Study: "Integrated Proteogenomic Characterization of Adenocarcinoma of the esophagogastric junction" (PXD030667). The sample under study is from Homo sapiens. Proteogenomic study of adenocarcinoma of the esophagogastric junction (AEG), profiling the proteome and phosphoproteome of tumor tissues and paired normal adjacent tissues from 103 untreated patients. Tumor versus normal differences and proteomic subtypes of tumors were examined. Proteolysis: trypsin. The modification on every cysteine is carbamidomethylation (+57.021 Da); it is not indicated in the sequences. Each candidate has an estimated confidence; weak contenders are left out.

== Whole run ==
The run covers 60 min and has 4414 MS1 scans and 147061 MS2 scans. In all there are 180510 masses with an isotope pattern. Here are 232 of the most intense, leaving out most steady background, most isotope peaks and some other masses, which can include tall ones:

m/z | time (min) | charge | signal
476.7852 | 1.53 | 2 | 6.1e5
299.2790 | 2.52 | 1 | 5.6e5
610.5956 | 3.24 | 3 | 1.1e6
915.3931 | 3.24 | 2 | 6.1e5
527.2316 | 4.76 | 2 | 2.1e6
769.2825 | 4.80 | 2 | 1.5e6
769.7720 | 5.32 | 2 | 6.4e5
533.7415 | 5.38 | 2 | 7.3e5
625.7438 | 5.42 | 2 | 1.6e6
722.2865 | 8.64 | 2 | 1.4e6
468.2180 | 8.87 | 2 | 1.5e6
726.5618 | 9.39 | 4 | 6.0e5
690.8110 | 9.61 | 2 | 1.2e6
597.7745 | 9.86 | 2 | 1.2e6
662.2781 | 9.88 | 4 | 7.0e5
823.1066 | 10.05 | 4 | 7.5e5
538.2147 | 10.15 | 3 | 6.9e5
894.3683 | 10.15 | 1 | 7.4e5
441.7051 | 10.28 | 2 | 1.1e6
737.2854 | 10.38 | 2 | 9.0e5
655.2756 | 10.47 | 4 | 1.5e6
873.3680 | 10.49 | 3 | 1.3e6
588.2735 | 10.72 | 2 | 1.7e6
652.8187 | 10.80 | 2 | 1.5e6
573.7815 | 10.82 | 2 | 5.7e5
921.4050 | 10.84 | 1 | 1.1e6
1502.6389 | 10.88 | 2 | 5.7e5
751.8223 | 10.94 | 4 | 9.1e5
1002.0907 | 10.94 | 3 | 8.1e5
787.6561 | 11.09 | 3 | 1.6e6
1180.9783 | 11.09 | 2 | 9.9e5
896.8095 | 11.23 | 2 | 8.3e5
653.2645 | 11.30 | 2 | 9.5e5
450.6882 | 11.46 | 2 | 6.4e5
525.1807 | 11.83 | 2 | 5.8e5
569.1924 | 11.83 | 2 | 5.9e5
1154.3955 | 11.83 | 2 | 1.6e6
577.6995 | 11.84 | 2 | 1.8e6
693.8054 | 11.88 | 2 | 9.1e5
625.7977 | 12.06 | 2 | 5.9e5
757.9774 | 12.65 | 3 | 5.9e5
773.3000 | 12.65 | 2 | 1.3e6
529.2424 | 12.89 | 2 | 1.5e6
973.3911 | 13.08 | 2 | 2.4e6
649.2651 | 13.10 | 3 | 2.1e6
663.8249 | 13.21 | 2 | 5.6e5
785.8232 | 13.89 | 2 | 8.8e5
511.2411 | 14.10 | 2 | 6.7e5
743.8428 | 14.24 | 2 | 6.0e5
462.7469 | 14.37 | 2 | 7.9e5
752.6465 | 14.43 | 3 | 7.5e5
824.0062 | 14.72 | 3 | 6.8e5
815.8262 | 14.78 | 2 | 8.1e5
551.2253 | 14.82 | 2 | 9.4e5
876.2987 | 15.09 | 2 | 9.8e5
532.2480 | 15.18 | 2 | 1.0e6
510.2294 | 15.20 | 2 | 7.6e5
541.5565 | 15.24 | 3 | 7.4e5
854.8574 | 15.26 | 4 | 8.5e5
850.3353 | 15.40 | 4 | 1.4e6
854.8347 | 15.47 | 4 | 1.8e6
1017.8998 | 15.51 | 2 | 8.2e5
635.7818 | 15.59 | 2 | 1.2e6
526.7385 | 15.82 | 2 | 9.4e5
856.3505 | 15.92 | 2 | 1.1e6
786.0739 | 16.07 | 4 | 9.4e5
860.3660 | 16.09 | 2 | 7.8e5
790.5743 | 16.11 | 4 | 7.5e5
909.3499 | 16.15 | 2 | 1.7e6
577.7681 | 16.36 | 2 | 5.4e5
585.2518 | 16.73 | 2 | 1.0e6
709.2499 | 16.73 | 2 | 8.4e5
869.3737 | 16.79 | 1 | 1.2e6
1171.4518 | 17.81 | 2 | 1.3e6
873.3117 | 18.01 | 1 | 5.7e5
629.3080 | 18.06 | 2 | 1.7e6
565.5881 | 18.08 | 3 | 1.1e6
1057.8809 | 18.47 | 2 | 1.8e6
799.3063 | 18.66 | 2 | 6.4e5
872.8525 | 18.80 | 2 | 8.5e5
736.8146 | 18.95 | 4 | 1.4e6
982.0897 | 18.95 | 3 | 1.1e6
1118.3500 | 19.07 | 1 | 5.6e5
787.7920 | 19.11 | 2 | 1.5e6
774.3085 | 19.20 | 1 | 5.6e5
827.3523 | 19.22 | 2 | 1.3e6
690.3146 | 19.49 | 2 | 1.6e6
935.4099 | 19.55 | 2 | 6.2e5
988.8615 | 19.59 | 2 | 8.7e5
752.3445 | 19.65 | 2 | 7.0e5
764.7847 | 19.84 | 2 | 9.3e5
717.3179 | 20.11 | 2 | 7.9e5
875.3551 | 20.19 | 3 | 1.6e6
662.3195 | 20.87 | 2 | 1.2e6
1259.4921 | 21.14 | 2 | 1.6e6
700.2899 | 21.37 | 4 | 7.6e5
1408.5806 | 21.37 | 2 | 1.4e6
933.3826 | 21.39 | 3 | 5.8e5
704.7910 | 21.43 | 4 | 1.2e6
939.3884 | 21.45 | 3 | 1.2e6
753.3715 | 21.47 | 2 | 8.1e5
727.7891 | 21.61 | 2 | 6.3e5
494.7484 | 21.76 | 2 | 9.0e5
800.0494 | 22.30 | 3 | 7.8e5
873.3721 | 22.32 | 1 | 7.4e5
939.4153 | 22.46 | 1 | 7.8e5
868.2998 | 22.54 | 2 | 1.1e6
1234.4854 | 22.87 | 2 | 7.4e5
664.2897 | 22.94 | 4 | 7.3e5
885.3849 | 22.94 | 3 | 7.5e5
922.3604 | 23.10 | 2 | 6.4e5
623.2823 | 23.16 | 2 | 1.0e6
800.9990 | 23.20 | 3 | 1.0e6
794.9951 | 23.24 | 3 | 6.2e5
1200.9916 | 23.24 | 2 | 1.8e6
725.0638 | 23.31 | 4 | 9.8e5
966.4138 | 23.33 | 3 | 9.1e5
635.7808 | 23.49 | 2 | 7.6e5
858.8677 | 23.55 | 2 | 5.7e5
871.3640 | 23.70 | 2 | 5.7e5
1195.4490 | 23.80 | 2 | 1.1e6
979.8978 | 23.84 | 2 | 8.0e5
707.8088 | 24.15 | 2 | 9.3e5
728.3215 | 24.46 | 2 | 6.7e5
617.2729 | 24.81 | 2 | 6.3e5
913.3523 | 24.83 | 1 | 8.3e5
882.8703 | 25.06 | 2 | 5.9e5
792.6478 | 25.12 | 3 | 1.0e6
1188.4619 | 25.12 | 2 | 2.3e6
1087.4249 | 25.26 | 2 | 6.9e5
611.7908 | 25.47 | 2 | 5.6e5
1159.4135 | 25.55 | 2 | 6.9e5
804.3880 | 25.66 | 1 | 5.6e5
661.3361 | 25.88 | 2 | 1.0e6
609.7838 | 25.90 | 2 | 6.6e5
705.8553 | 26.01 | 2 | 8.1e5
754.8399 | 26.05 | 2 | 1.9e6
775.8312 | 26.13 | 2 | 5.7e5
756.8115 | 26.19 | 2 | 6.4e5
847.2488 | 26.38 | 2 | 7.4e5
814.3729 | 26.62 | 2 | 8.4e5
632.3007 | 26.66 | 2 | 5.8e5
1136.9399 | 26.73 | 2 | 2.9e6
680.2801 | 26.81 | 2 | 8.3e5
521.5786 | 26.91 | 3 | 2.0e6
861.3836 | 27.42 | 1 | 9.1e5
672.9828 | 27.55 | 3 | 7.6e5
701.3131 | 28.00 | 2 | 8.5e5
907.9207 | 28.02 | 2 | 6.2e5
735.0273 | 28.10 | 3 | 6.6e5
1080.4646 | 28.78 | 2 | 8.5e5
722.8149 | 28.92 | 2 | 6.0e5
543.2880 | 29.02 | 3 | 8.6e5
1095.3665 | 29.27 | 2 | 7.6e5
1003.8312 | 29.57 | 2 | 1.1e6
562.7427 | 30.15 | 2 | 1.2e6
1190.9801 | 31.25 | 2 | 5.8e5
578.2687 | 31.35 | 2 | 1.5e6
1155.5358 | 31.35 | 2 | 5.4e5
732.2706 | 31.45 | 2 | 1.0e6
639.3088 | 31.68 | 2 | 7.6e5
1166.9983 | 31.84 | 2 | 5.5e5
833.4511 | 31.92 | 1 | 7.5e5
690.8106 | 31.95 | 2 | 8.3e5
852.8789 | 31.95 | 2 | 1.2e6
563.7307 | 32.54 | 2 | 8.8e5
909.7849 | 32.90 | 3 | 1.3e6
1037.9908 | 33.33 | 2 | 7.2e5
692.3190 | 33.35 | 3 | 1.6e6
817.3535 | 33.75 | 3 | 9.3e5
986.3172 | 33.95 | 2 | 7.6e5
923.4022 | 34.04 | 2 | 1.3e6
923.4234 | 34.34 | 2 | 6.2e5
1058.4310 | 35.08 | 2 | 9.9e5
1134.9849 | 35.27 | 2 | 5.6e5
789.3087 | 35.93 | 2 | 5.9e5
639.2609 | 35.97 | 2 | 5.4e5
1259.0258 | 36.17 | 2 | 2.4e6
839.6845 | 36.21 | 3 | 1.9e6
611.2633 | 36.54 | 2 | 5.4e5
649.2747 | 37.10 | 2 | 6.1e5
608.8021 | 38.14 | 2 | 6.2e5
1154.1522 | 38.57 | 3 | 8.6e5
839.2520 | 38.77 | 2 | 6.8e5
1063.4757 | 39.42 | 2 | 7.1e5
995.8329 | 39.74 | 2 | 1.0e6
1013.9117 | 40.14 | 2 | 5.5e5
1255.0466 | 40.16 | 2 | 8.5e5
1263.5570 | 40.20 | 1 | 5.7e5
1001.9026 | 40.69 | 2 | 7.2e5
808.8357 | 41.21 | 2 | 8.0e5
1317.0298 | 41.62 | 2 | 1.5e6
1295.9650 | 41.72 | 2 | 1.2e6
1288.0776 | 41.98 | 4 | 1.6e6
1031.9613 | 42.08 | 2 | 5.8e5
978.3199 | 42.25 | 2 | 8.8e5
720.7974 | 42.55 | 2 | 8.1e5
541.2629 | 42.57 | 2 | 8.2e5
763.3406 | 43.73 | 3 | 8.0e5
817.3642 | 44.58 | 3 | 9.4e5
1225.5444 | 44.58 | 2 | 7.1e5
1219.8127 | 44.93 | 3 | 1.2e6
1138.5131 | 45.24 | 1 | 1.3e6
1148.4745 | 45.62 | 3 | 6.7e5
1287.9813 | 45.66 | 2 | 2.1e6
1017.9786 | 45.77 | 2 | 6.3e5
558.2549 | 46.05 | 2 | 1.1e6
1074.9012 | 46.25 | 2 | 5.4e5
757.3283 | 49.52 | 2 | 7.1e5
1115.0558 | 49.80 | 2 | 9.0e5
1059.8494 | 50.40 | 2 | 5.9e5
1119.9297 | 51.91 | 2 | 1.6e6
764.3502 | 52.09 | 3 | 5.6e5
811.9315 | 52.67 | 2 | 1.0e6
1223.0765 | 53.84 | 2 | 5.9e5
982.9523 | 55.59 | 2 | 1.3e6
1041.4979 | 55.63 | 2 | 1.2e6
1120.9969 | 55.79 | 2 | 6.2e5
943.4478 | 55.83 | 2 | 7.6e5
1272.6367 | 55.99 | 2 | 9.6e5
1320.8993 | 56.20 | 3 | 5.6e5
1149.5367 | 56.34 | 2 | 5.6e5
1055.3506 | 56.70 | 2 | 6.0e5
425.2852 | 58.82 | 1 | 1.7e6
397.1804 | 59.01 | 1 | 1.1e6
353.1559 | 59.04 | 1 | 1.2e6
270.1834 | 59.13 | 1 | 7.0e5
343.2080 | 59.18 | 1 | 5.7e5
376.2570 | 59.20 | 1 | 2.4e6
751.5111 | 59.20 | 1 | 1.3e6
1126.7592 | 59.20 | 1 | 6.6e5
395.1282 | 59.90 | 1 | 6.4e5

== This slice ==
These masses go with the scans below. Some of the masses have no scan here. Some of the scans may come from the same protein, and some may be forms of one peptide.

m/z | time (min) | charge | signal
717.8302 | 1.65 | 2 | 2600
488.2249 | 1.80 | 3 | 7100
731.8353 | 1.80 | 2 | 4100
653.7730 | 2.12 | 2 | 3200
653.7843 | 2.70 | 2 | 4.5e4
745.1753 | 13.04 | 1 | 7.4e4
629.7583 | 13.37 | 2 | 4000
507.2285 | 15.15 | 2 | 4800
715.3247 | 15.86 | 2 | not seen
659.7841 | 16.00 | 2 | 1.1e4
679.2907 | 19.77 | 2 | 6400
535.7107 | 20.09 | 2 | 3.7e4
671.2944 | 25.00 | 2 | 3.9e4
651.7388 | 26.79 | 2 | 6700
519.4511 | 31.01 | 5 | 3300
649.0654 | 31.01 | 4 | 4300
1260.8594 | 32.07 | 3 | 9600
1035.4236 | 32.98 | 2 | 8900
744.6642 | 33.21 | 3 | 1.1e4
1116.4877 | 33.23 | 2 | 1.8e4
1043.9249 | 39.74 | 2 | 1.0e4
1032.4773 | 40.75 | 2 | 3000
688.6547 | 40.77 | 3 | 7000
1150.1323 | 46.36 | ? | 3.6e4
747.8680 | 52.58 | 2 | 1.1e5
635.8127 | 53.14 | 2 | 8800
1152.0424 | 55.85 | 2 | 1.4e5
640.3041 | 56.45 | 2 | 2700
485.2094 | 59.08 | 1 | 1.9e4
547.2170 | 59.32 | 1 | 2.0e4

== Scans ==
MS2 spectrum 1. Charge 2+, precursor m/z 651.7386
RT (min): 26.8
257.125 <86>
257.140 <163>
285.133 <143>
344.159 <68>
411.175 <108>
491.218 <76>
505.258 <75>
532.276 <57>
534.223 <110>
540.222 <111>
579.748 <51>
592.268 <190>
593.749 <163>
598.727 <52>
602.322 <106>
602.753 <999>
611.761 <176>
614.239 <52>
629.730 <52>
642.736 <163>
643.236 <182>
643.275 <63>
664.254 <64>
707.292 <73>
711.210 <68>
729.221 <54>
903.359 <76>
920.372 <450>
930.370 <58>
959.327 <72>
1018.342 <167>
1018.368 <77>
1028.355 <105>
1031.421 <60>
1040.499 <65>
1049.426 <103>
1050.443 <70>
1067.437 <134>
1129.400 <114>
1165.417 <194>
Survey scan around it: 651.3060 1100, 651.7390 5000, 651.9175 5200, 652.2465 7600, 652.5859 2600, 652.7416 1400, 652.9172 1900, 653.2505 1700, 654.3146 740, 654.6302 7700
Ions assigned:
257.125 → y2
344.159 → y3
491.218 → y4
592.268 → y5
707.292 → y6
1018.342 → y9
1165.417 → y10
285.133 → b2
711.210 → b6
959.327 → b8
920.372 → y9-98
1067.437 → y10-98
534.223 → y10-98(2+)
411.175 → b4-98
1028.355 → b9-18
1049.426 → b10-98
1129.400 → b10-18
257.140 → a2
602.753 → precursor-98(2+)
642.736 → precursor-18(2+)
643.236 → precursor-17(2+)
Likeliest peptide: HFGS[+79.9663]SDTFSTH, 60% or HFGSS[+79.9663]DTFSTH, 35%
These differ only in where the modification sits.
Source protein: DmX-like protein 1 (DMXL1, Q9Y485)

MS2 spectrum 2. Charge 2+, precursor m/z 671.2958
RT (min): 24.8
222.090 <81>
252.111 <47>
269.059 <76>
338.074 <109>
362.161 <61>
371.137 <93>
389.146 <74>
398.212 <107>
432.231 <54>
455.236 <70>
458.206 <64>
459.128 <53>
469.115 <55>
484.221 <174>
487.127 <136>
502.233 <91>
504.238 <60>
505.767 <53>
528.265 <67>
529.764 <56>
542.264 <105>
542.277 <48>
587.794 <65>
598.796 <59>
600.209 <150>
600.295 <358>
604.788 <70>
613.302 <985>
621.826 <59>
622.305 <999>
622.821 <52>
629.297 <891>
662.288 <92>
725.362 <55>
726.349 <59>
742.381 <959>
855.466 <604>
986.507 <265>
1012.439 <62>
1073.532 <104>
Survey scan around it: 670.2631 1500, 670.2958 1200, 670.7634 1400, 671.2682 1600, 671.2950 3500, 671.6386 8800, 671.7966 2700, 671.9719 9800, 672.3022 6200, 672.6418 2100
Ions assigned:
398.212 → y3
455.236 → y4
542.264 → y5
629.297 → y6
742.381 → y7
855.466 → y8
986.507 → y9
1073.532 → y10
587.794 → y11(2+)
269.059 → b2
487.127 → b4
600.209 → b5
725.362 → y7-17
528.265 → y10-18(2+)
338.074 → b3-18
389.146 → b4-98
469.115 → b4-18
502.233 → b5-98
459.128 → a4
622.305 → precursor-98(2+)
662.288 → precursor-18(2+)
Likeliest peptide: S[+79.9663]TSMLISSGHNK, 80% or ST[+79.9663]SMLISSGHNK, 10% or STS[+79.9663]MLISSGHNK, 5%
These differ only in where the modification sits.
Source protein: DmX-like protein 1 (DMXL1, Q9Y485)

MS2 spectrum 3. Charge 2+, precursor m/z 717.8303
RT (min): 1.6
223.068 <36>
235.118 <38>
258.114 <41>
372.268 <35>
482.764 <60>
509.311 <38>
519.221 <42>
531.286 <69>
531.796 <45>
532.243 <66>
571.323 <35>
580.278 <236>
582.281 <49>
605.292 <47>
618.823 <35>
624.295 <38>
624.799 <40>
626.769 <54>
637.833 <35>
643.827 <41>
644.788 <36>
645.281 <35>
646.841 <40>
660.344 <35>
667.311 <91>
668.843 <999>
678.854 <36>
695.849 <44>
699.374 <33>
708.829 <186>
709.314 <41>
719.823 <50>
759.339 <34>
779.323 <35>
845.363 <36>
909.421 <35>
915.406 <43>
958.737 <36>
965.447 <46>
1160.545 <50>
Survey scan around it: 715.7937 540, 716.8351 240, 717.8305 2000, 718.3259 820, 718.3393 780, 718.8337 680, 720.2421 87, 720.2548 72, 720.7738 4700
Ions assigned:
372.268 → y3
580.278 → y9(2+)
667.311 → y11(2+)
644.788 → b11(2+)
699.374 → y6-98
779.323 → y6-18
482.764 → y8-98(2+)
531.286 → y9-98(2+)
258.114 → b3-18
965.447 → b9-98
668.843 → precursor-98(2+)
708.829 → precursor-18(2+)
709.314 → precursor-17(2+)
235.118 → PH internal
Likeliest peptide: TSSPHKEES[+79.9663]PKK, 99%
Source protein: Poly(A) polymerase alpha (PAPOLA, P51003)

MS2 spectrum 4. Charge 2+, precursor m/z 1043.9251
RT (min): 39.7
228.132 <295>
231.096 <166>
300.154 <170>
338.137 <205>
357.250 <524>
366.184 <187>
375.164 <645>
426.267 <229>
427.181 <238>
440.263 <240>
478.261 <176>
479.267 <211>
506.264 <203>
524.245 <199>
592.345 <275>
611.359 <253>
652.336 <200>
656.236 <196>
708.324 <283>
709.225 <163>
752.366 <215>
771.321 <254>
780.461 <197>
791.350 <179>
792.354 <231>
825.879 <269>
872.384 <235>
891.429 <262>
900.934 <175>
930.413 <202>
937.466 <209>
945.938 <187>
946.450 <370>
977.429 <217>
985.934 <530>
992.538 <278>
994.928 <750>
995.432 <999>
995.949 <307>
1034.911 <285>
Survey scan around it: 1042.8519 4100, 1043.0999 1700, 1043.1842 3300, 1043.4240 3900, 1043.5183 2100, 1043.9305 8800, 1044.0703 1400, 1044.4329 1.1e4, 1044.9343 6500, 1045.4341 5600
Ions assigned:
357.250 → y3
524.245 → y4
708.324 → y6
506.264 → b5
937.466 → b9
426.267 → y4-98
872.384 → y15-98(2+)
375.164 → b4-18
791.350 → b8-18
994.928 → precursor-98(2+)
1034.911 → precursor-18(2+)
995.432 → precursor-98(2+) 13C
Likeliest peptide: ASSFLDTSKDCS[+79.9663]PSS[+79.9663]PLK, 45% or ASSFLDTS[+79.9663]KDCSPSS[+79.9663]PLK, 20% or ASSFLDT[+79.9663]SKDCSPSS[+79.9663]PLK, 15%
These differ only in where the modification sits.
Source protein: DmX-like protein 1 (DMXL1, Q9Y485), if the peptide is right

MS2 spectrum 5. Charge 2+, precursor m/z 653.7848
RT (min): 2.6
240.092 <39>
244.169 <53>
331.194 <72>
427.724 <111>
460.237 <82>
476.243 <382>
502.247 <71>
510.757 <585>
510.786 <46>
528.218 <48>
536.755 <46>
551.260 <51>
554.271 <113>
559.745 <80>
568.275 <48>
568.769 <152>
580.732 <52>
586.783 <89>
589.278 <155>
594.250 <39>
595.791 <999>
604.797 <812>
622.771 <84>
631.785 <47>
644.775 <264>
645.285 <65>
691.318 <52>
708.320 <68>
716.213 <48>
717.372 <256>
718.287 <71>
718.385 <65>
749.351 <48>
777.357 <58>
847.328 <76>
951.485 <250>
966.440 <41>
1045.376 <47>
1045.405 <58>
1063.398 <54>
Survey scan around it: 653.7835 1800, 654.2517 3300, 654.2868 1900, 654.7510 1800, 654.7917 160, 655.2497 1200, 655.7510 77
Ions assigned:
244.169 → y2
331.194 → y3
460.237 → y4
589.278 → y5
717.372 → y6
427.724 → y7(2+)
951.485 → y8
476.243 → y8(2+)
559.745 → y9(2+)
718.287 → b6
847.328 → b7
1063.398 → b9
580.732 → b10(2+)
510.757 → y9-98(2+)
554.271 → y10-98(2+)
594.250 → y10-18(2+)
749.351 → b7-98
1045.405 → b9-18
604.797 → precursor-98(2+)
644.775 → precursor-18(2+)
Likeliest peptide: TSS[+79.9663]PHKEESPK, 99%
Source protein: Poly(A) polymerase alpha (PAPOLA, P51003)

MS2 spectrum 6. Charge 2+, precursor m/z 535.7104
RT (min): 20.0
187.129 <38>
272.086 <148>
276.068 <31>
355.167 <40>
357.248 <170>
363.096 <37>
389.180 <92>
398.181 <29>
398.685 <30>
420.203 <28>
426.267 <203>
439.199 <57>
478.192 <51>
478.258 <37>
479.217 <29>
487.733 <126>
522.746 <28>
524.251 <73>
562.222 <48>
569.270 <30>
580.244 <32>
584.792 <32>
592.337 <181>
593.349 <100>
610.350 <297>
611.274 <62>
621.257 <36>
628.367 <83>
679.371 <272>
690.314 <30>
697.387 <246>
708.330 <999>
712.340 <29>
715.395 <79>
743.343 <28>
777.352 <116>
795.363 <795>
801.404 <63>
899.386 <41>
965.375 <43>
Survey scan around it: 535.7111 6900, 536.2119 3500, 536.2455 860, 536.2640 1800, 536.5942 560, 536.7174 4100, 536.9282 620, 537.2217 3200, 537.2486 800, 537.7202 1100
Ions assigned:
357.248 → y3
524.251 → y4
611.274 → y5
708.330 → y6
795.363 → y7
398.181 → y7(2+)
478.192 → y8(2+)
276.068 → b2
363.096 → b3
426.267 → y4-98
610.350 → y6-98
690.314 → y6-18
697.387 → y7-98
777.352 → y7-18
389.180 → y7-18(2+)
562.222 → PSS[+79.9663]PL internal
398.685 → y7(2+) 13C
Likeliest peptide: DCSPSS[+79.9663]PLK, 99%
Source protein: DmX-like protein 1 (DMXL1, Q9Y485)

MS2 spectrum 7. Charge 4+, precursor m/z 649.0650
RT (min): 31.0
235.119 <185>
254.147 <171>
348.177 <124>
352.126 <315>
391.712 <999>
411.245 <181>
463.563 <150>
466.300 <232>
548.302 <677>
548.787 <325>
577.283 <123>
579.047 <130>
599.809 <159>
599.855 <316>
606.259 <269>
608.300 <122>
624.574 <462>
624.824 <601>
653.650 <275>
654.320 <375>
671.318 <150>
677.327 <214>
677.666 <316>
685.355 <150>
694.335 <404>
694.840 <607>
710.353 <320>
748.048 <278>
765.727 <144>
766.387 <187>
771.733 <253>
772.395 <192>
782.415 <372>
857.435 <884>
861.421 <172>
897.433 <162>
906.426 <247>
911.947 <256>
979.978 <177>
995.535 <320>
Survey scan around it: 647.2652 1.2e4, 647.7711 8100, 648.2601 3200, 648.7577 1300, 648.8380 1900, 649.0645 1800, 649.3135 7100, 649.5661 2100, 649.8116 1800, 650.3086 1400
Ions assigned:
411.245 → y3
548.302 → y4
685.355 → y5
782.415 → y6
391.712 → y6(2+)
897.433 → y7
577.283 → y9(2+)
694.335 → y11(2+)
979.978 → y16(2+)
653.650 → y16(3+)
677.327 → y17(3+)
710.353 → y18(3+)
748.048 → y19(3+)
771.733 → y20(3+)
579.047 → y20(4+)
352.126 → b3
906.426 → b16(2+)
254.147 → b3-98
466.300 → b5-98
995.535 → b10-98
857.435 → b16-98(2+)
624.574 → precursor-98(4+)
235.119 → PH internal
606.259 → PHQQD internal
608.300 → PHHVH internal
624.824 → precursor-98(4+) 13C
677.666 → y17(3+) 13C
694.840 → y11(2+) 13C
Likeliest peptide: S[+79.9663]LALVAHTGYLPHQQDPHHVHR, 99%
Source protein: DmX-like protein 1 (DMXL1, Q9Y485)

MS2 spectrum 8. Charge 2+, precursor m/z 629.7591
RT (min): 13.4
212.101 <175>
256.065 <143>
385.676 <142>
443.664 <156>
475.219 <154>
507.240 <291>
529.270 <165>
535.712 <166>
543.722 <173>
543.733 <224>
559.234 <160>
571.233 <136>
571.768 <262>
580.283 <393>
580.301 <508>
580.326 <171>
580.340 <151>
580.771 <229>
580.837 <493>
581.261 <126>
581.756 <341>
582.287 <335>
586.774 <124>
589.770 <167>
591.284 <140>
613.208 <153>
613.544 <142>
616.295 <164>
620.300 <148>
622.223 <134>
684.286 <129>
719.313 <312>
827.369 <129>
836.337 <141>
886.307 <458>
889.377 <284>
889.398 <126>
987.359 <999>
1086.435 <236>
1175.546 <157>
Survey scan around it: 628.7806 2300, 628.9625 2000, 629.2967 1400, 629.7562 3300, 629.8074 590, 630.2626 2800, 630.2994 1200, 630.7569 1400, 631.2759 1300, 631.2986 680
Ions assigned:
507.240 → y5
719.313 → y7
886.307 → y8
443.664 → y8(2+)
987.359 → y9
1086.435 → y10
543.722 → y10(2+)
889.398 → y9-98
580.771 → precursor-98(2+)
Likeliest peptide: TAVTS[+79.9663]PDGSSEK, 85%
Source protein: DmX-like protein 1 (DMXL1, Q9Y485)

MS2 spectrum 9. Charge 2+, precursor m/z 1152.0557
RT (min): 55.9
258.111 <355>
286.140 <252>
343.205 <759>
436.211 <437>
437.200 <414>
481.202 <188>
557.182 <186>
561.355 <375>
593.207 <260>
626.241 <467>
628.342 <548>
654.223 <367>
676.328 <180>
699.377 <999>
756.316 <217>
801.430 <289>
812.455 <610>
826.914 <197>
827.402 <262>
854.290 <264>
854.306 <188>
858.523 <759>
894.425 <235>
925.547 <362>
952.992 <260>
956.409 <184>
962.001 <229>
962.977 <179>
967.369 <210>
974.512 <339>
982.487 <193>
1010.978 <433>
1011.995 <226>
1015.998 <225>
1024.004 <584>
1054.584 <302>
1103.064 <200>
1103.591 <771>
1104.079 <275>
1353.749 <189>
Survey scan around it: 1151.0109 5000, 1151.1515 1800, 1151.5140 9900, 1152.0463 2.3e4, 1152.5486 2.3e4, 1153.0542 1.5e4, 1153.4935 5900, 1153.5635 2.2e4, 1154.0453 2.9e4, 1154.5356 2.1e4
Ions assigned:
561.355 → y5
858.523 → y8
258.111 → b2
974.512 → y19-98(2+)
436.211 → b4-18
437.200 → b4-17
1103.064 → precursor-98(2+)
Likeliest peptide: QEPVITDSYSGST[+79.9663]PSITSLIK, 15% or QEPVITDSYS[+79.9663]GSTPSITSLIK, 15% or QEPVITDSYSGS[+79.9663]TPSITSLIK, 10% or QEPVITDSY[+79.9663]SGSTPSITSLIK, 5%
These differ only in where the modification sits.
Source protein: DmX-like protein 1 (DMXL1, Q9Y485), if the peptide is right

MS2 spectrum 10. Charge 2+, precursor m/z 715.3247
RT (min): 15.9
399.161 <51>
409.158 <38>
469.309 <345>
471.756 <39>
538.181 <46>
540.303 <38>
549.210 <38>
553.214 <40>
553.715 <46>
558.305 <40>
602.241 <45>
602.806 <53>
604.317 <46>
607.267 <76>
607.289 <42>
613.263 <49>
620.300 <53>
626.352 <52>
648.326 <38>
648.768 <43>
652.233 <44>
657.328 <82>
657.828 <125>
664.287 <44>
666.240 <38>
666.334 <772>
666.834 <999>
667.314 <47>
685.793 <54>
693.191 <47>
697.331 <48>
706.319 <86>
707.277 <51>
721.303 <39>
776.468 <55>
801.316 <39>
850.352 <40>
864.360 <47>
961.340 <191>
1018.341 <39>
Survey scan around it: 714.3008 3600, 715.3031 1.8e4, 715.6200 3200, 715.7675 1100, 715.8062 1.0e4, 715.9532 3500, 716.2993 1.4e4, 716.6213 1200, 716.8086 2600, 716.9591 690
Ions assigned:
469.309 → y4
776.468 → y7
961.340 → b9
607.289 → y11-18(2+)
693.191 → b7-18
666.334 → precursor-98(2+)
706.319 → precursor-18(2+)
666.834 → precursor-98(2+) 13C
Likeliest peptide: [-17.0265]-QSNS[+79.9663]SSGLHPPKK, 20% or [-17.0265]-QSNSSS[+79.9663]GLHPPKK, 15% or [-17.0265]-QSNSS[+79.9663]SGLHPPKK, 15% or [-17.0265]-QS[+79.9663]NSSSGLHPPKK, 10%
These differ only in where the modification sits.
Source protein: DmX-like protein 1 (DMXL1, Q9Y485), if the peptide is right

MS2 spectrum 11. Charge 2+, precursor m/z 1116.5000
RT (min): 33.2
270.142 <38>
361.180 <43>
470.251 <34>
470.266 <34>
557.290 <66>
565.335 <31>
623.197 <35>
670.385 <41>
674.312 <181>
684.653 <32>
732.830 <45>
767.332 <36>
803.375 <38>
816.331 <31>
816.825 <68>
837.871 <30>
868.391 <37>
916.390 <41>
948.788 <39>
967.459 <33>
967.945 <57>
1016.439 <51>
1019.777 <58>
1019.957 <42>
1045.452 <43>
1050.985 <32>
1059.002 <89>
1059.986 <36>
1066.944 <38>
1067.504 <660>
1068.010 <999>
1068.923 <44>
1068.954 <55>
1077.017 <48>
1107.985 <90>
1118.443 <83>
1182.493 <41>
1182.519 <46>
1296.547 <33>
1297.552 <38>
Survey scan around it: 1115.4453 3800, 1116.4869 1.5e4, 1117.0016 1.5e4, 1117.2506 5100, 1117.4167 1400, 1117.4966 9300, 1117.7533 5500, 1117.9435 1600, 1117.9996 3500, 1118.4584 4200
Ions assigned:
361.180 → y3
674.312 → y6
1045.452 → y9
1182.519 → y10
1296.547 → y11
732.830 → y13(2+)
816.331 → y14(2+)
916.390 → y16(2+)
1016.439 → y18(2+)
767.332 → y14-98(2+)
967.459 → y18-98(2+)
270.142 → b3-18
470.266 → b5-18
670.385 → b7-98
1067.504 → precursor-98(2+)
1107.985 → precursor-17(2+)
1068.010 → precursor-98(2+) 13C
1297.552 → y11 13C
Likeliest peptide: LSSLSLS[+79.9663]PANHENQPSEGER, 90%
Source protein: Meiosis regulator and mRNA stability factor 1 (MARF1, Q9Y4F3)

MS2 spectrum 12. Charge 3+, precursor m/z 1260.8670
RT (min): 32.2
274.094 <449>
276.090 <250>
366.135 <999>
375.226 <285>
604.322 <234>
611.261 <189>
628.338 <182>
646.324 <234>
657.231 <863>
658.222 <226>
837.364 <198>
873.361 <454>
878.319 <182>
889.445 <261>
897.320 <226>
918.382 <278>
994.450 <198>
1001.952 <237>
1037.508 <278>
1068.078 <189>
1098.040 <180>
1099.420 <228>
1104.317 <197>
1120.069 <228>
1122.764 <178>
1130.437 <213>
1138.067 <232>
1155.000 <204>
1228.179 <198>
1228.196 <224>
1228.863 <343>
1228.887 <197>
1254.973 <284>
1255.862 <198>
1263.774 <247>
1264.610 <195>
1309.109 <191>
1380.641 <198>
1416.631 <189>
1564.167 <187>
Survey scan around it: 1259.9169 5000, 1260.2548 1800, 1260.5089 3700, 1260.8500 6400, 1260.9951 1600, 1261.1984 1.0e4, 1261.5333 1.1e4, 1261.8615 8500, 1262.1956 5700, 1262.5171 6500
Ions assigned: -
Likeliest peptide: unidentified

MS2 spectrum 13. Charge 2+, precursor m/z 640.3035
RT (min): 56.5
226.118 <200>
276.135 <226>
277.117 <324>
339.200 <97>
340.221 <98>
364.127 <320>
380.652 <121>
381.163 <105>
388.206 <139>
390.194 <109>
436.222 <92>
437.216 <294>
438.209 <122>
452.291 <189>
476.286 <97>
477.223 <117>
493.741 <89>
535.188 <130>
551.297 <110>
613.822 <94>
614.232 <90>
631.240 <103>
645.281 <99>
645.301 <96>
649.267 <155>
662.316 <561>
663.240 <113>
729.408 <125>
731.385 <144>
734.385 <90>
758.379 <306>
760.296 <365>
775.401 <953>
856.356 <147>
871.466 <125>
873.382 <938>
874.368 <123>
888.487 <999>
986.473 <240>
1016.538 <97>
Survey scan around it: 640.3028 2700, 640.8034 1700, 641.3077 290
Ions assigned:
364.127 → b3
535.188 → b5
760.296 → b7
873.382 → b8
986.473 → b9
276.135 → y2-18
277.117 → y2-17
390.194 → y3-17
437.216 → b5-98
614.232 → b6-18
662.316 → b7-98
775.401 → b8-98
856.356 → b8-17
888.487 → b9-98
1016.538 → b10-98
226.118 → PQ internal
339.200 → PQL internal
Likeliest peptide: S[+79.9663]PVGNPQLIQF, 99%
Source protein: Meiosis regulator and mRNA stability factor 1 (MARF1, Q9Y4F3)

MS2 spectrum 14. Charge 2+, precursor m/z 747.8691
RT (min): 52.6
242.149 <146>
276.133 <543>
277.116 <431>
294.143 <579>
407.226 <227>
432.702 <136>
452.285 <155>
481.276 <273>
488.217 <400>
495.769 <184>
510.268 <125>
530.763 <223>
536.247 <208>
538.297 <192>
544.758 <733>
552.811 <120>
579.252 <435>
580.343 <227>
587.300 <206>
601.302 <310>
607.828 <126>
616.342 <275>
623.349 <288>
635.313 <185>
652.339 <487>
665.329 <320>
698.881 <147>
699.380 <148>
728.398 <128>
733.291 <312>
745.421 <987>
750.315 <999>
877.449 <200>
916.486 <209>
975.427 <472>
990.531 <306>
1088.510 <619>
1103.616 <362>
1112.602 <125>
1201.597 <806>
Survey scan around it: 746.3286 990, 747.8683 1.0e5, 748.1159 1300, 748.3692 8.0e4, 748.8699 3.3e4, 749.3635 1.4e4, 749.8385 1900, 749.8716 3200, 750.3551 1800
Compared with scan 13, this peptide measures about 215.13 Da heavier. Moved by the same mass: scan 13's b3 to 579.252 (b5 here), b5 to 750.315 (b7 here), b7 to 975.427 (b9 here), b8 to 1088.510 (b10 here), b9 to 1201.597 (b11 here).
Ions assigned:
294.143 → y2
407.226 → y3
745.421 → y6
916.486 → y8
1112.602 → y10
579.252 → b5
750.315 → b7
975.427 → b9
488.217 → b9(2+)
1088.510 → b10
544.758 → b10(2+)
1201.597 → b11
601.302 → b11(2+)
665.329 → b12(2+)
276.133 → y2-18
277.116 → y2-17
728.398 → y6-17
481.276 → b5-98
538.297 → b6-98
652.339 → b7-98
733.291 → b7-17
877.449 → b9-98
990.531 → b10-98
495.769 → b10-98(2+)
536.247 → b10-17(2+)
1103.616 → b11-98
616.342 → b12-98(2+)
698.881 → precursor-98(2+)
242.149 → QL internal
452.285 → PQLI internal
580.343 → PQLIQ internal
699.380 → precursor-98(2+) 13C
Likeliest peptide: SKS[+79.9663]PVGNPQLIQF, 70% or S[+79.9663]KSPVGNPQLIQF, 30%
These differ only in where the modification sits.
Source protein: Meiosis regulator and mRNA stability factor 1 (MARF1, Q9Y4F3)

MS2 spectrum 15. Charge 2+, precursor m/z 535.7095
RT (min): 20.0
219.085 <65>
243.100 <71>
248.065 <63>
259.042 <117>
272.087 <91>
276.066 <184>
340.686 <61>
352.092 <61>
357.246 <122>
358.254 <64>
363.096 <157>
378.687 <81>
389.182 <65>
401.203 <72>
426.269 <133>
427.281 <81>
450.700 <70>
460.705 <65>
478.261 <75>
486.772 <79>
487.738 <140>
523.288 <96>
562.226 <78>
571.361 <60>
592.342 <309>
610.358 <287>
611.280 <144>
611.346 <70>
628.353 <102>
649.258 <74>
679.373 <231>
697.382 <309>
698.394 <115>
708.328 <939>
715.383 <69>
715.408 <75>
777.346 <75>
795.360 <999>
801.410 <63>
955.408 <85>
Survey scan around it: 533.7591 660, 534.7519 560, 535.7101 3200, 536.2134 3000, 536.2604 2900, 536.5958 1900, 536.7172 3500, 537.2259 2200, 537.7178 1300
Same precursor as scan 6 and at about the same time. The peaks in common include that scan's b2, b3, y3, y5, y6 and y7.
Ions assigned:
357.246 → y3
611.280 → y5
708.328 → y6
795.360 → y7
955.408 → y8
276.066 → b2
363.096 → b3
426.269 → y4-98
610.358 → y6-98
697.382 → y7-98
777.346 → y7-18
389.182 → y7-18(2+)
352.092 → PSS[+79.9663] internal
562.226 → PSS[+79.9663]PL internal
Likeliest peptide: DCSPSS[+79.9663]PLK, 95%
Source protein: DmX-like protein 1 (DMXL1, Q9Y485)

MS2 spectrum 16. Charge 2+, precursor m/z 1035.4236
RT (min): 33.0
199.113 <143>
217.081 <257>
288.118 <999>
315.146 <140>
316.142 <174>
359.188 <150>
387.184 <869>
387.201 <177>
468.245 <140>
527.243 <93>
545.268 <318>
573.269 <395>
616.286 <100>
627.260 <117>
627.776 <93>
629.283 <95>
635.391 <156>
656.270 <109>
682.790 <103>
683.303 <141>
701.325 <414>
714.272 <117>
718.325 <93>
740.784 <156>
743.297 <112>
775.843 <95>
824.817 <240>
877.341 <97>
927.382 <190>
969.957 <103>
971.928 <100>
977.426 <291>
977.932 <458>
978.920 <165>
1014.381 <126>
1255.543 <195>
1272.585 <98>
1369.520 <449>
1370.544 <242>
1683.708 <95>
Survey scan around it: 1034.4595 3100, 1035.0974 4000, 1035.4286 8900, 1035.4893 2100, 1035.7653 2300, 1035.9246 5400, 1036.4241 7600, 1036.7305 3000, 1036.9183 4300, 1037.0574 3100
Ions assigned:
714.272 → y6
877.341 → y7
1014.381 → y8
1369.520 → y11
927.382 → y15(2+)
217.081 → b2
288.118 → b3
387.184 → b4
573.269 → b5
701.325 → b6
616.286 → y6-98
740.784 → y12-17(2+)
683.303 → b6-18
359.188 → a4
545.268 → a5
315.146 → WQ internal
656.270 → PEEHY internal
743.297 → PEEHYS internal
Likeliest peptide: SEAVWQPEEHYSSS[+79.9663]PEK, 50% or SEAVWQPEEHYSS[+79.9663]SPEK, 25% or SEAVWQPEEHYS[+79.9663]SSPEK, 20%
These differ only in where the modification sits.
Source protein: DmX-like protein 1 (DMXL1, Q9Y485)

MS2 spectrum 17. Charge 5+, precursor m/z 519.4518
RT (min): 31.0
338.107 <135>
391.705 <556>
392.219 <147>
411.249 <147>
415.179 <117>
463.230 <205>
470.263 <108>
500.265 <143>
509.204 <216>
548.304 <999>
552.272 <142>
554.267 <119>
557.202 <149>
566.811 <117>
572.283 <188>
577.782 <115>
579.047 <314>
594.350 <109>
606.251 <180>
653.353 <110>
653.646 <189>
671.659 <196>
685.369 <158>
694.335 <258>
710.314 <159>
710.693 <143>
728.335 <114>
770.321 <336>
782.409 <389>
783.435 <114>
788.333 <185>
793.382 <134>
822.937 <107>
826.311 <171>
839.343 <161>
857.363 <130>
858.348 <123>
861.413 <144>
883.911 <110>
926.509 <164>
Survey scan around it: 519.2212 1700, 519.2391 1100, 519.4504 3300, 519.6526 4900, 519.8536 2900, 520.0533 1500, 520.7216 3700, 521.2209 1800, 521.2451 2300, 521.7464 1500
The same neutral mass as scan 7, in a different charge state and at about the same time. Recurring here: that scan's y3, y4, y5, y6, y6(2+), y11(2+) and y16(3+).
Ions assigned:
411.249 → y3
548.304 → y4
685.369 → y5
782.409 → y6
391.705 → y6(2+)
694.335 → y11(2+)
463.230 → y11(3+)
653.646 → y16(3+)
728.335 → b19(3+)
509.204 → HQQD internal
Likeliest peptide: S[+79.9663]LALVAHTGYLPHQQDPHHVHR, 65% or SLALVAHTGY[+79.9663]LPHQQDPHHVHR, 15% or SLALVAHT[+79.9663]GYLPHQQDPHHVHR, 10%
These differ only in where the modification sits.
Source protein: DmX-like protein 1 (DMXL1, Q9Y485)

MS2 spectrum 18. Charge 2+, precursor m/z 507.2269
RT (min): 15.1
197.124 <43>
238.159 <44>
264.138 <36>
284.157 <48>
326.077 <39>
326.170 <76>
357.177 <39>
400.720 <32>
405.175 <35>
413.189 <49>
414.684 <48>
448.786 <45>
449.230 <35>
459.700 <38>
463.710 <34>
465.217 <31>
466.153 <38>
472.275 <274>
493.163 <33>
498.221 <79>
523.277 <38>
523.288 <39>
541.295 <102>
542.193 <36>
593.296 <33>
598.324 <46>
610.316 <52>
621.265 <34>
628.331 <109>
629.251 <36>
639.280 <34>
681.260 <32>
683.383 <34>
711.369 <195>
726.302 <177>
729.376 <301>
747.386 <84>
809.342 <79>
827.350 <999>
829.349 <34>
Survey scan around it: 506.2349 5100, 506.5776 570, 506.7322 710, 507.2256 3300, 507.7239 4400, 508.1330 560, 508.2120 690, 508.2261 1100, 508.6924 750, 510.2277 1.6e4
Ions assigned:
472.275 → y4
639.280 → y5
726.302 → y6
827.350 → y7
463.710 → y8(2+)
542.193 → b5
541.295 → y5-98
621.265 → y5-18
628.331 → y6-98
729.376 → y7-98
809.342 → y7-18
405.175 → y7-18(2+)
357.177 → b4-18
498.221 → precursor-18(2+)
326.170 → PVE internal
Likeliest peptide: SVTSS[+79.9663]PVEK, 99%
Source protein: Meiosis regulator and mRNA stability factor 1 (MARF1, Q9Y4F3)

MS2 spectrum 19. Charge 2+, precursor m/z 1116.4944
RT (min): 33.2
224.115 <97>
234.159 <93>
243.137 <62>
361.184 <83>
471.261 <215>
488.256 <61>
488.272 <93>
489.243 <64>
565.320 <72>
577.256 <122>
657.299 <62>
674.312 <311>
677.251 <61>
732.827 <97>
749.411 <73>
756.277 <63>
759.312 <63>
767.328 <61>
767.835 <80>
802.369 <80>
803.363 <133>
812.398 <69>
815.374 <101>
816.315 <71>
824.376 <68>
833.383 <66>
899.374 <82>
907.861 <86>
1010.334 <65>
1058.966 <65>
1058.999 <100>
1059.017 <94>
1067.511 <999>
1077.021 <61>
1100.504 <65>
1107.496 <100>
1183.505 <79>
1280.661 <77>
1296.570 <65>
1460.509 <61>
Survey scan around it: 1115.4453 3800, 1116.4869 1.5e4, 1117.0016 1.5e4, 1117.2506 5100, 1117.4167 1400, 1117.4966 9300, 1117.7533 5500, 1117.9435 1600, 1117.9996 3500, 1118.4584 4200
Same precursor as scan 11 and at about the same time. Recurring here: that scan's y3, y6, y11, y13(2+) and y14(2+).
Ions assigned:
361.184 → y3
577.256 → y5
674.312 → y6
802.369 → y7
1296.570 → y11
732.827 → y13(2+)
816.315 → y14(2+)
488.272 → b5
899.374 → y8-17
767.328 → y14-98(2+)
907.861 → y16-17(2+)
1067.511 → precursor-98(2+)
1107.496 → precursor-18(2+)
767.835 → y14-98(2+) 13C
Likeliest peptide: LSSLSLS[+79.9663]PANHENQPSEGER, 90%
Source protein: Meiosis regulator and mRNA stability factor 1 (MARF1, Q9Y4F3)

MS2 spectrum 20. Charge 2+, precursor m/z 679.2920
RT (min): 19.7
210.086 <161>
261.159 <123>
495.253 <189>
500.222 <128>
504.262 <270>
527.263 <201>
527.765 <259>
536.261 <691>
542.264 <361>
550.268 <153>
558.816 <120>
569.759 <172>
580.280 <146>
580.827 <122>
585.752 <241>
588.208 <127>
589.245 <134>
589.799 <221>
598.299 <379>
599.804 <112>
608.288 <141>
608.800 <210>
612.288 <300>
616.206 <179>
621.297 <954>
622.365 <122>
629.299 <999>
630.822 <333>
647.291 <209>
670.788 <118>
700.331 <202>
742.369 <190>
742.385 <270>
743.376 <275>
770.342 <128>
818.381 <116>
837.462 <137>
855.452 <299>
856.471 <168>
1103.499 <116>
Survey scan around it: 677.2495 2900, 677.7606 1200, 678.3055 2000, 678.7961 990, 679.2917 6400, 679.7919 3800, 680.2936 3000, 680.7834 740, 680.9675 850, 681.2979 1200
Ions assigned:
261.159 → y2
542.264 → y5
629.299 → y6
742.385 → y7
855.452 → y8
616.206 → b5
837.462 → y8-18
536.261 → y10-98(2+)
588.208 → a5
647.291 → precursor-64(2+)
670.788 → precursor-17(2+)
Likeliest peptide: STS[+79.9663]M[+15.9949]LISSGHNK, 85% or S[+79.9663]TSM[+15.9949]LISSGHNK, 10%
These differ only in where the modification sits.
Source protein: DmX-like protein 1 (DMXL1, Q9Y485)

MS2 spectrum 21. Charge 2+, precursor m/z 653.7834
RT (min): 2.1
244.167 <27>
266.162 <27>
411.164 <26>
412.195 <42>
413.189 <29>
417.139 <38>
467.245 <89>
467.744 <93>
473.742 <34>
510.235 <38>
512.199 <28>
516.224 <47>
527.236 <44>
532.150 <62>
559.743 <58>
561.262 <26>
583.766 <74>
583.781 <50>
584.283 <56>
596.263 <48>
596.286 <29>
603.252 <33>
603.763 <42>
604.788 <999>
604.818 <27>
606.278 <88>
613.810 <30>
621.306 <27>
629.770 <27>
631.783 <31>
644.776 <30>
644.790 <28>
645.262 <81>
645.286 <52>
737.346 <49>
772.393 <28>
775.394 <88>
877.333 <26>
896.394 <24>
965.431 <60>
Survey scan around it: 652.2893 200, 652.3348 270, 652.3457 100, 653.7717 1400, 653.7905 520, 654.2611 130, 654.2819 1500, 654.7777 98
Compared with scan 3, the neutral mass is about 128.09 Da lighter. Shifted by that mass, divided by the ion's charge: that scan's y3 to 244.167 (y2 here), y9(2+) to 516.224 (y8(2+) here), y11(2+) to 603.252 (y10(2+) here).
Ions assigned:
244.167 → y2
411.164 → y3
516.224 → y8(2+)
559.743 → y9(2+)
603.252 → y10(2+)
510.235 → b5
896.394 → b8
467.245 → y8-98(2+)
621.306 → b6-17
965.431 → b9-98
604.788 → precursor-98(2+)
644.776 → precursor-18(2+)
645.286 → precursor-17(2+)
467.744 → y8-98(2+) 13C
Likeliest peptide: TSSPHKEES[+79.9663]PK, 99%
Source protein: Poly(A) polymerase alpha (PAPOLA, P51003)

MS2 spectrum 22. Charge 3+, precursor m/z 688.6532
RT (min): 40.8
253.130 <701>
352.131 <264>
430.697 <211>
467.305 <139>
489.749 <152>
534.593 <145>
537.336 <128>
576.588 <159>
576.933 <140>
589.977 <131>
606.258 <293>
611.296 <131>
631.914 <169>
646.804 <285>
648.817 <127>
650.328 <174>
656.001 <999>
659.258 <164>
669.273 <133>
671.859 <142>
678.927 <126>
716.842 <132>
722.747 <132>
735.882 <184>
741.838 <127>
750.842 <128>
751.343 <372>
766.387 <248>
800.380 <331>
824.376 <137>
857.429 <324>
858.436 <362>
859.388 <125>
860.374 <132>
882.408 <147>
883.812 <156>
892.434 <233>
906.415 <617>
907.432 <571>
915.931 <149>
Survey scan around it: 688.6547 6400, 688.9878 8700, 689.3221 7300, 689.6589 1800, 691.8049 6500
Ions assigned:
253.130 → y2
646.804 → y11(2+)
750.842 → y13(2+)
800.380 → y14(2+)
892.434 → y16(2+)
352.131 → b3
906.415 → b16(2+)
606.258 → y5-18
741.838 → y13-18(2+)
537.336 → b6-98
671.859 → b13-98(2+)
735.882 → b14-98(2+)
857.429 → b16-98(2+)
656.001 → precursor-98(3+)
Likeliest peptide: S[+79.9663]LALVAHTGYLPHQQDPH, 99%
Source protein: DmX-like protein 1 (DMXL1, Q9Y485)

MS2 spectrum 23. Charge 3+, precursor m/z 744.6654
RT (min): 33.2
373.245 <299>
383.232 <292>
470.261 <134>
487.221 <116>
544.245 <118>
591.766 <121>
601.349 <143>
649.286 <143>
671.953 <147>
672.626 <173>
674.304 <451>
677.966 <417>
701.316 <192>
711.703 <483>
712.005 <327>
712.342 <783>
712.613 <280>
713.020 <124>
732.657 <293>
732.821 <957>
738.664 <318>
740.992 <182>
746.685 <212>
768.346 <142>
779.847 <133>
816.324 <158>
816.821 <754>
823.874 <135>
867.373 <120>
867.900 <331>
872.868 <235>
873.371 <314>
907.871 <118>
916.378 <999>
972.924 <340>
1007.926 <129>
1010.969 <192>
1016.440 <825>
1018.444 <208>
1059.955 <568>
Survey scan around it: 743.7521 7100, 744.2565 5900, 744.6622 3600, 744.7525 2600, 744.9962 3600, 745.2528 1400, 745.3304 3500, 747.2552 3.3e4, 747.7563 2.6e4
Same neutral mass as scan 19, in a different charge state and at about the same time. Shared peaks include that scan's y6, y13(2+) and y14(2+).
Ions assigned:
674.304 → y6
591.766 → y10(2+)
732.821 → y13(2+)
816.324 → y14(2+)
872.868 → y15(2+)
916.378 → y16(2+)
972.924 → y17(2+)
1016.440 → y18(2+)
677.966 → y18(3+)
1059.955 → y19(2+)
601.349 → b6
768.346 → b7
779.847 → b14(2+)
823.874 → y15-98(2+)
907.871 → y16-17(2+)
1007.926 → y18-17(2+)
1010.969 → y19-98(2+)
383.232 → b4-18
470.261 → b5-18
712.005 → precursor-98(3+)
738.664 → precursor-18(3+)
712.342 → precursor-98(3+) 13C
873.371 → y15(2+) 13C
Likeliest peptide: LSSLSLS[+79.9663]PANHENQPSEGER, 90%
Source protein: Meiosis regulator and mRNA stability factor 1 (MARF1, Q9Y4F3)

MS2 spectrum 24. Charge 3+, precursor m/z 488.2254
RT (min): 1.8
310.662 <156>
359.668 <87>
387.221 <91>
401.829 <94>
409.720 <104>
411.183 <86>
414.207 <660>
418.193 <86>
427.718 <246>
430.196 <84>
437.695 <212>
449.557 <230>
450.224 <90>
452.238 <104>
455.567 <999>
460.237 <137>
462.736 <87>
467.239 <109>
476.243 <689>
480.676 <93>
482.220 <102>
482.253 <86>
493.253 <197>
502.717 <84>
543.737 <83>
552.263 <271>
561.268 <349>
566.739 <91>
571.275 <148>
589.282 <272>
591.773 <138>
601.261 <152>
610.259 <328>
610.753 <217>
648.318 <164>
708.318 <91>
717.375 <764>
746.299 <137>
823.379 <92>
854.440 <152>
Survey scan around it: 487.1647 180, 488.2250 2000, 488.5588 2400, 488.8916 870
Against scan 5, this peptide measures about 156.10 Da heavier. Recurring here: scan 5's y4, y5, y6, y7(2+) and y8(2+).
Ions assigned:
460.237 → y4
589.282 → y5
717.375 → y6
854.440 → y7
427.718 → y7(2+)
476.243 → y8(2+)
746.299 → b6
437.695 → b7(2+)
566.739 → b9(2+)
610.259 → b10(2+)
571.275 → y5-18
467.239 → y8-18(2+)
414.207 → b4-98
648.318 → b6-98
561.268 → b10-98(2+)
601.261 → b10-18(2+)
455.567 → precursor-98(3+)
482.220 → precursor-18(3+)
Likeliest peptide: RTSS[+79.9663]PHKEESPK, 60% or RTS[+79.9663]SPHKEESPK, 25% or RT[+79.9663]SSPHKEESPK, 10%
These differ only in where the modification sits.
Source protein: Poly(A) polymerase alpha (PAPOLA, P51003)

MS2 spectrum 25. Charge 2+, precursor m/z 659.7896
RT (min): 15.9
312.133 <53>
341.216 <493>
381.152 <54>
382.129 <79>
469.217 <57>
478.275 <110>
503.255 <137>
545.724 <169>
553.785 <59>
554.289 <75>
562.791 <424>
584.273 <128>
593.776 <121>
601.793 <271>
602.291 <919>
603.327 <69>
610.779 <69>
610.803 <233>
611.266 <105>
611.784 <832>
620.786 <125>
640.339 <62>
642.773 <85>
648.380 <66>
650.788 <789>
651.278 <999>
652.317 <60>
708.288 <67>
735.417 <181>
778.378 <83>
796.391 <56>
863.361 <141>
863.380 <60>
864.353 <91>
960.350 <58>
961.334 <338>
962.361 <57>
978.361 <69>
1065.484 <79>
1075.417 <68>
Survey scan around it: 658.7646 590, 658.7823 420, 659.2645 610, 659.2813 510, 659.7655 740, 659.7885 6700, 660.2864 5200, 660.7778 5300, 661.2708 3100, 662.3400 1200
Ions assigned:
341.216 → y3
478.275 → y4
648.380 → y6
735.417 → y7
978.361 → b9
1075.417 → b10
503.255 → y10-98(2+)
960.350 → b9-18
961.334 → b9-17
610.803 → precursor-98(2+)
650.788 → precursor-18(2+)
651.278 → precursor-17(2+)
Likeliest peptide: QSNSS[+79.9663]SGLHPPK, 50% or QSNS[+79.9663]SSGLHPPK, 40%
These differ only in where the modification sits.
Source protein: DmX-like protein 1 (DMXL1, Q9Y485)

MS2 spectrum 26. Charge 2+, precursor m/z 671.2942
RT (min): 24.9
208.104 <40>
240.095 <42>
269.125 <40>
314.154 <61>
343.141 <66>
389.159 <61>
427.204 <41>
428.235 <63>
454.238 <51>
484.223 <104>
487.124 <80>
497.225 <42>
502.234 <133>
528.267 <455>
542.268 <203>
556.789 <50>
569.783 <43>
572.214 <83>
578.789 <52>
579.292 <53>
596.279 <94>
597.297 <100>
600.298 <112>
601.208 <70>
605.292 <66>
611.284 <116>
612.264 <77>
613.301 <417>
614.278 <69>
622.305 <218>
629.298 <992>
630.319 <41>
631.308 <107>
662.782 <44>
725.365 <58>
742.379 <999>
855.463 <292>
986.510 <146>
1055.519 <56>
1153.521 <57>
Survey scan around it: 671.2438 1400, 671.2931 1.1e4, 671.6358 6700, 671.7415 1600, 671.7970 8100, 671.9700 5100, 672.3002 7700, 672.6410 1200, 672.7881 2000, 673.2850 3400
Against scan 20, the neutral mass is about 16.00 Da lighter. The peaks in common include scan 20's y5, y6, y7 and y8.
Ions assigned:
542.268 → y5
629.298 → y6
742.379 → y7
855.463 → y8
428.235 → y8(2+)
986.510 → y9
1153.521 → y10
487.124 → b4
611.284 → y6-18
612.264 → y6-17
725.365 → y7-17
1055.519 → y10-98
528.267 → y10-98(2+)
578.789 → y11-98(2+)
502.234 → b5-98
622.305 → precursor-98(2+)
662.782 → precursor-17(2+)
579.292 → y11-98(2+) 13C
Likeliest peptide: STS[+79.9663]MLISSGHNK, 98%
Source protein: DmX-like protein 1 (DMXL1, Q9Y485)

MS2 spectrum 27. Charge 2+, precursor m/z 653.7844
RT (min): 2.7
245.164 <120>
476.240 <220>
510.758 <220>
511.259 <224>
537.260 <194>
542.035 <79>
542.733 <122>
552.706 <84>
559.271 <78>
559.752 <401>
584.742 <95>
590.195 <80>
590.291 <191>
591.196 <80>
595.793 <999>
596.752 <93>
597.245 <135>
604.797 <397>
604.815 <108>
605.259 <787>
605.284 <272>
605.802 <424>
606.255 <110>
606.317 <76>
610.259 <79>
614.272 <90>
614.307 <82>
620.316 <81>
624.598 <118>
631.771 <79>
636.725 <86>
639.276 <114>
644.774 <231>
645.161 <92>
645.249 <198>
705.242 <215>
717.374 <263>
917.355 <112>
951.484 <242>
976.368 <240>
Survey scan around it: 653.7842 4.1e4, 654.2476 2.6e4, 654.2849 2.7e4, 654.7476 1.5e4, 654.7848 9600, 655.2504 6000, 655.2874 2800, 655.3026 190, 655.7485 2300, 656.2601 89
The same precursor as scan 5 and at about the same time. Recurring here: that scan's y6, y8, y8(2+) and y9(2+).
Ions assigned:
717.374 → y6
951.484 → y8
476.240 → y8(2+)
559.752 → y9(2+)
590.195 → b5
976.368 → b8
510.758 → y9-98(2+)
620.316 → b6-98
604.797 → precursor-98(2+)
644.774 → precursor-18(2+)
511.259 → y9-98(2+) 13C
Likeliest peptide: TSS[+79.9663]PHKEESPK, 98%
Source protein: Poly(A) polymerase alpha (PAPOLA, P51003)

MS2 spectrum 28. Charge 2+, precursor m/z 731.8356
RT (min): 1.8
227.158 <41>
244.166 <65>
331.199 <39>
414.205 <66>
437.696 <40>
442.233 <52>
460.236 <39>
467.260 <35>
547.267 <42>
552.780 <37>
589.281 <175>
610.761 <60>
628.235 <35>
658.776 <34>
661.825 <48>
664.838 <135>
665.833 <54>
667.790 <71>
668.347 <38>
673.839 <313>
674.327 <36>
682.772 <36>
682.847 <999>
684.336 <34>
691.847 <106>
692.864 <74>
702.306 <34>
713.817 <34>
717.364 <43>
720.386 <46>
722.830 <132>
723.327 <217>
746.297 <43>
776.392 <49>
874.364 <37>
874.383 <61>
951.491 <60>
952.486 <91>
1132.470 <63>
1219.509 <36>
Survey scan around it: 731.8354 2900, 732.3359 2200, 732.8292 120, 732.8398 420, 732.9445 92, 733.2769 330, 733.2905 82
Against scan 5, the neutral mass is about 156.10 Da heavier. Recurring here: that scan's y2, y3, y4, y5, y6 and y8. Moved by the same mass, divided by the ion's charge: that scan's b6 to 874.383 (b7 here), b9 to 1219.509 (b10 here), b10(2+) to 658.776 (b11(2+) here).
Ions assigned:
244.166 → y2
331.199 → y3
460.236 → y4
589.281 → y5
717.364 → y6
951.491 → y8
746.297 → b6
874.383 → b7
437.696 → b7(2+)
1132.470 → b9
1219.509 → b10
658.776 → b11(2+)
442.233 → y4-18
414.205 → b4-98
682.847 → precursor-98(2+)
722.830 → precursor-18(2+)
723.327 → precursor-17(2+)
Likeliest peptide: RTSS[+79.9663]PHKEESPK, 80% or RTS[+79.9663]SPHKEESPK, 10% or RT[+79.9663]SSPHKEESPK, 5%
These differ only in where the modification sits.
Source protein: Poly(A) polymerase alpha (PAPOLA, P51003)

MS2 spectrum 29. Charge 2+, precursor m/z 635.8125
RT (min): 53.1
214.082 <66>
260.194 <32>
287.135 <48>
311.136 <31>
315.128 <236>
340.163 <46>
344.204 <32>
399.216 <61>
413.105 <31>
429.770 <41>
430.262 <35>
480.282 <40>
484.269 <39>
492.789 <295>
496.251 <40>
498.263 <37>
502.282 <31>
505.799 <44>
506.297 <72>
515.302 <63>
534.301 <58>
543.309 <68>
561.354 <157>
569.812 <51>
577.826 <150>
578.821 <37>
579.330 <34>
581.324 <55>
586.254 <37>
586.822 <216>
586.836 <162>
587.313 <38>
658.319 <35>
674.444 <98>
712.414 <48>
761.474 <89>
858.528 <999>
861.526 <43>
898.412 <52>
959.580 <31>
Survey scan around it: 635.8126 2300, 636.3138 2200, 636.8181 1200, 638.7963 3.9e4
Ions assigned:
260.194 → y2
561.354 → y5
674.444 → y6
761.474 → y7
858.528 → y8
429.770 → y8(2+)
959.580 → y9
413.105 → b4
543.309 → y11-98(2+)
214.082 → b3-98
315.128 → b4-98
586.836 → precursor-98(2+)
Likeliest peptide: SGS[+79.9663]TPSITSLIK, 70% or S[+79.9663]GSTPSITSLIK, 25%
These differ only in where the modification sits.
Source protein: DmX-like protein 1 (DMXL1, Q9Y485)

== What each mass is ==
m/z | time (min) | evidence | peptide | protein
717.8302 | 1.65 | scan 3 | TSSPHKEES[+79.9663]PKK | PAPOLA
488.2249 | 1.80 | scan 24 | RTSS[+79.9663]PHKEESPK (site uncertain) | PAPOLA
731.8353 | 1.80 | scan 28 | RTSS[+79.9663]PHKEESPK (site uncertain) | PAPOLA
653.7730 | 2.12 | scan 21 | TSSPHKEES[+79.9663]PK | PAPOLA
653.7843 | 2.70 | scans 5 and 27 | TSS[+79.9663]PHKEESPK | PAPOLA
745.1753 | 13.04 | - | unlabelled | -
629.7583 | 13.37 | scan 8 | TAVTS[+79.9663]PDGSSEK | DMXL1
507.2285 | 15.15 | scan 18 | SVTSS[+79.9663]PVEK | MARF1
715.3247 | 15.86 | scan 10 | [-17.0265]-QSNS[+79.9663]SSGLHPPKK (only a guess) | DMXL1, if the peptide is right
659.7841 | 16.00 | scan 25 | QSNSS[+79.9663]SGLHPPK (site uncertain) | DMXL1
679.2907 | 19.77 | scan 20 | STS[+79.9663]M[+15.9949]LISSGHNK (site uncertain) | DMXL1
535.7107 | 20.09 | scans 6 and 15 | DCSPSS[+79.9663]PLK | DMXL1
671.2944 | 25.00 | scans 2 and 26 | STS[+79.9663]MLISSGHNK | DMXL1
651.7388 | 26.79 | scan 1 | HFGS[+79.9663]SDTFSTH (site uncertain) | DMXL1
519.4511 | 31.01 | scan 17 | S[+79.9663]LALVAHTGYLPHQQDPHHVHR (site uncertain) | DMXL1
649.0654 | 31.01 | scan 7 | S[+79.9663]LALVAHTGYLPHQQDPHHVHR | DMXL1
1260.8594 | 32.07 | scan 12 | unlabelled | -
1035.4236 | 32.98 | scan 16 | SEAVWQPEEHYSSS[+79.9663]PEK (site uncertain) | DMXL1
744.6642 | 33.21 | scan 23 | LSSLSLS[+79.9663]PANHENQPSEGER | MARF1
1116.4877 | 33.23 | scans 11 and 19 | LSSLSLS[+79.9663]PANHENQPSEGER | MARF1
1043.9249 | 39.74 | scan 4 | ASSFLDTSKDCS[+79.9663]PSS[+79.9663]PLK (only a guess) | DMXL1, if the peptide is right
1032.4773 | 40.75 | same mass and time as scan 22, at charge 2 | S[+79.9663]LALVAHTGYLPHQQDPH | DMXL1
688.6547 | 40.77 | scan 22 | S[+79.9663]LALVAHTGYLPHQQDPH | DMXL1
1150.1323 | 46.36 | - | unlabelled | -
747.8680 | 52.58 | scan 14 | SKS[+79.9663]PVGNPQLIQF (site uncertain) | MARF1
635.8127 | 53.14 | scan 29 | SGS[+79.9663]TPSITSLIK (site uncertain) | DMXL1
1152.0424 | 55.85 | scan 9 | QEPVITDSYSGST[+79.9663]PSITSLIK (only a guess) | DMXL1, if the peptide is right
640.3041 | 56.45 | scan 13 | S[+79.9663]PVGNPQLIQF | MARF1
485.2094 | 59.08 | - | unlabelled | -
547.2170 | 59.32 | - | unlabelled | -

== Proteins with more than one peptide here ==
- Scans 1, 2, 6, 7, 8, 15, 16, 17, 20, 22, 25, 26 and 29: 9 peptides of DmX-like protein 1 (DMXL1, Q9Y485). These scans cover residues 204-215, 324-345, 572-583, 905-921, 1256-1279, 1827-1837 and 1903-1911 of its 3027 residues. Scans 4, 9 and 10 may belong here too.
- Scans 3, 5, 21, 24, 27 and 28: 3 peptides of Poly(A) polymerase alpha (PAPOLA, P51003). These scans cover residues 651-663 of its 745 residues.
- Scans 11, 13, 14, 18, 19 and 23: 4 peptides of Meiosis regulator and mRNA stability factor 1 (MARF1, Q9Y4F3). These scans cover residues 712-720, 1091-1103 and 1565-1584 of its 1742 residues.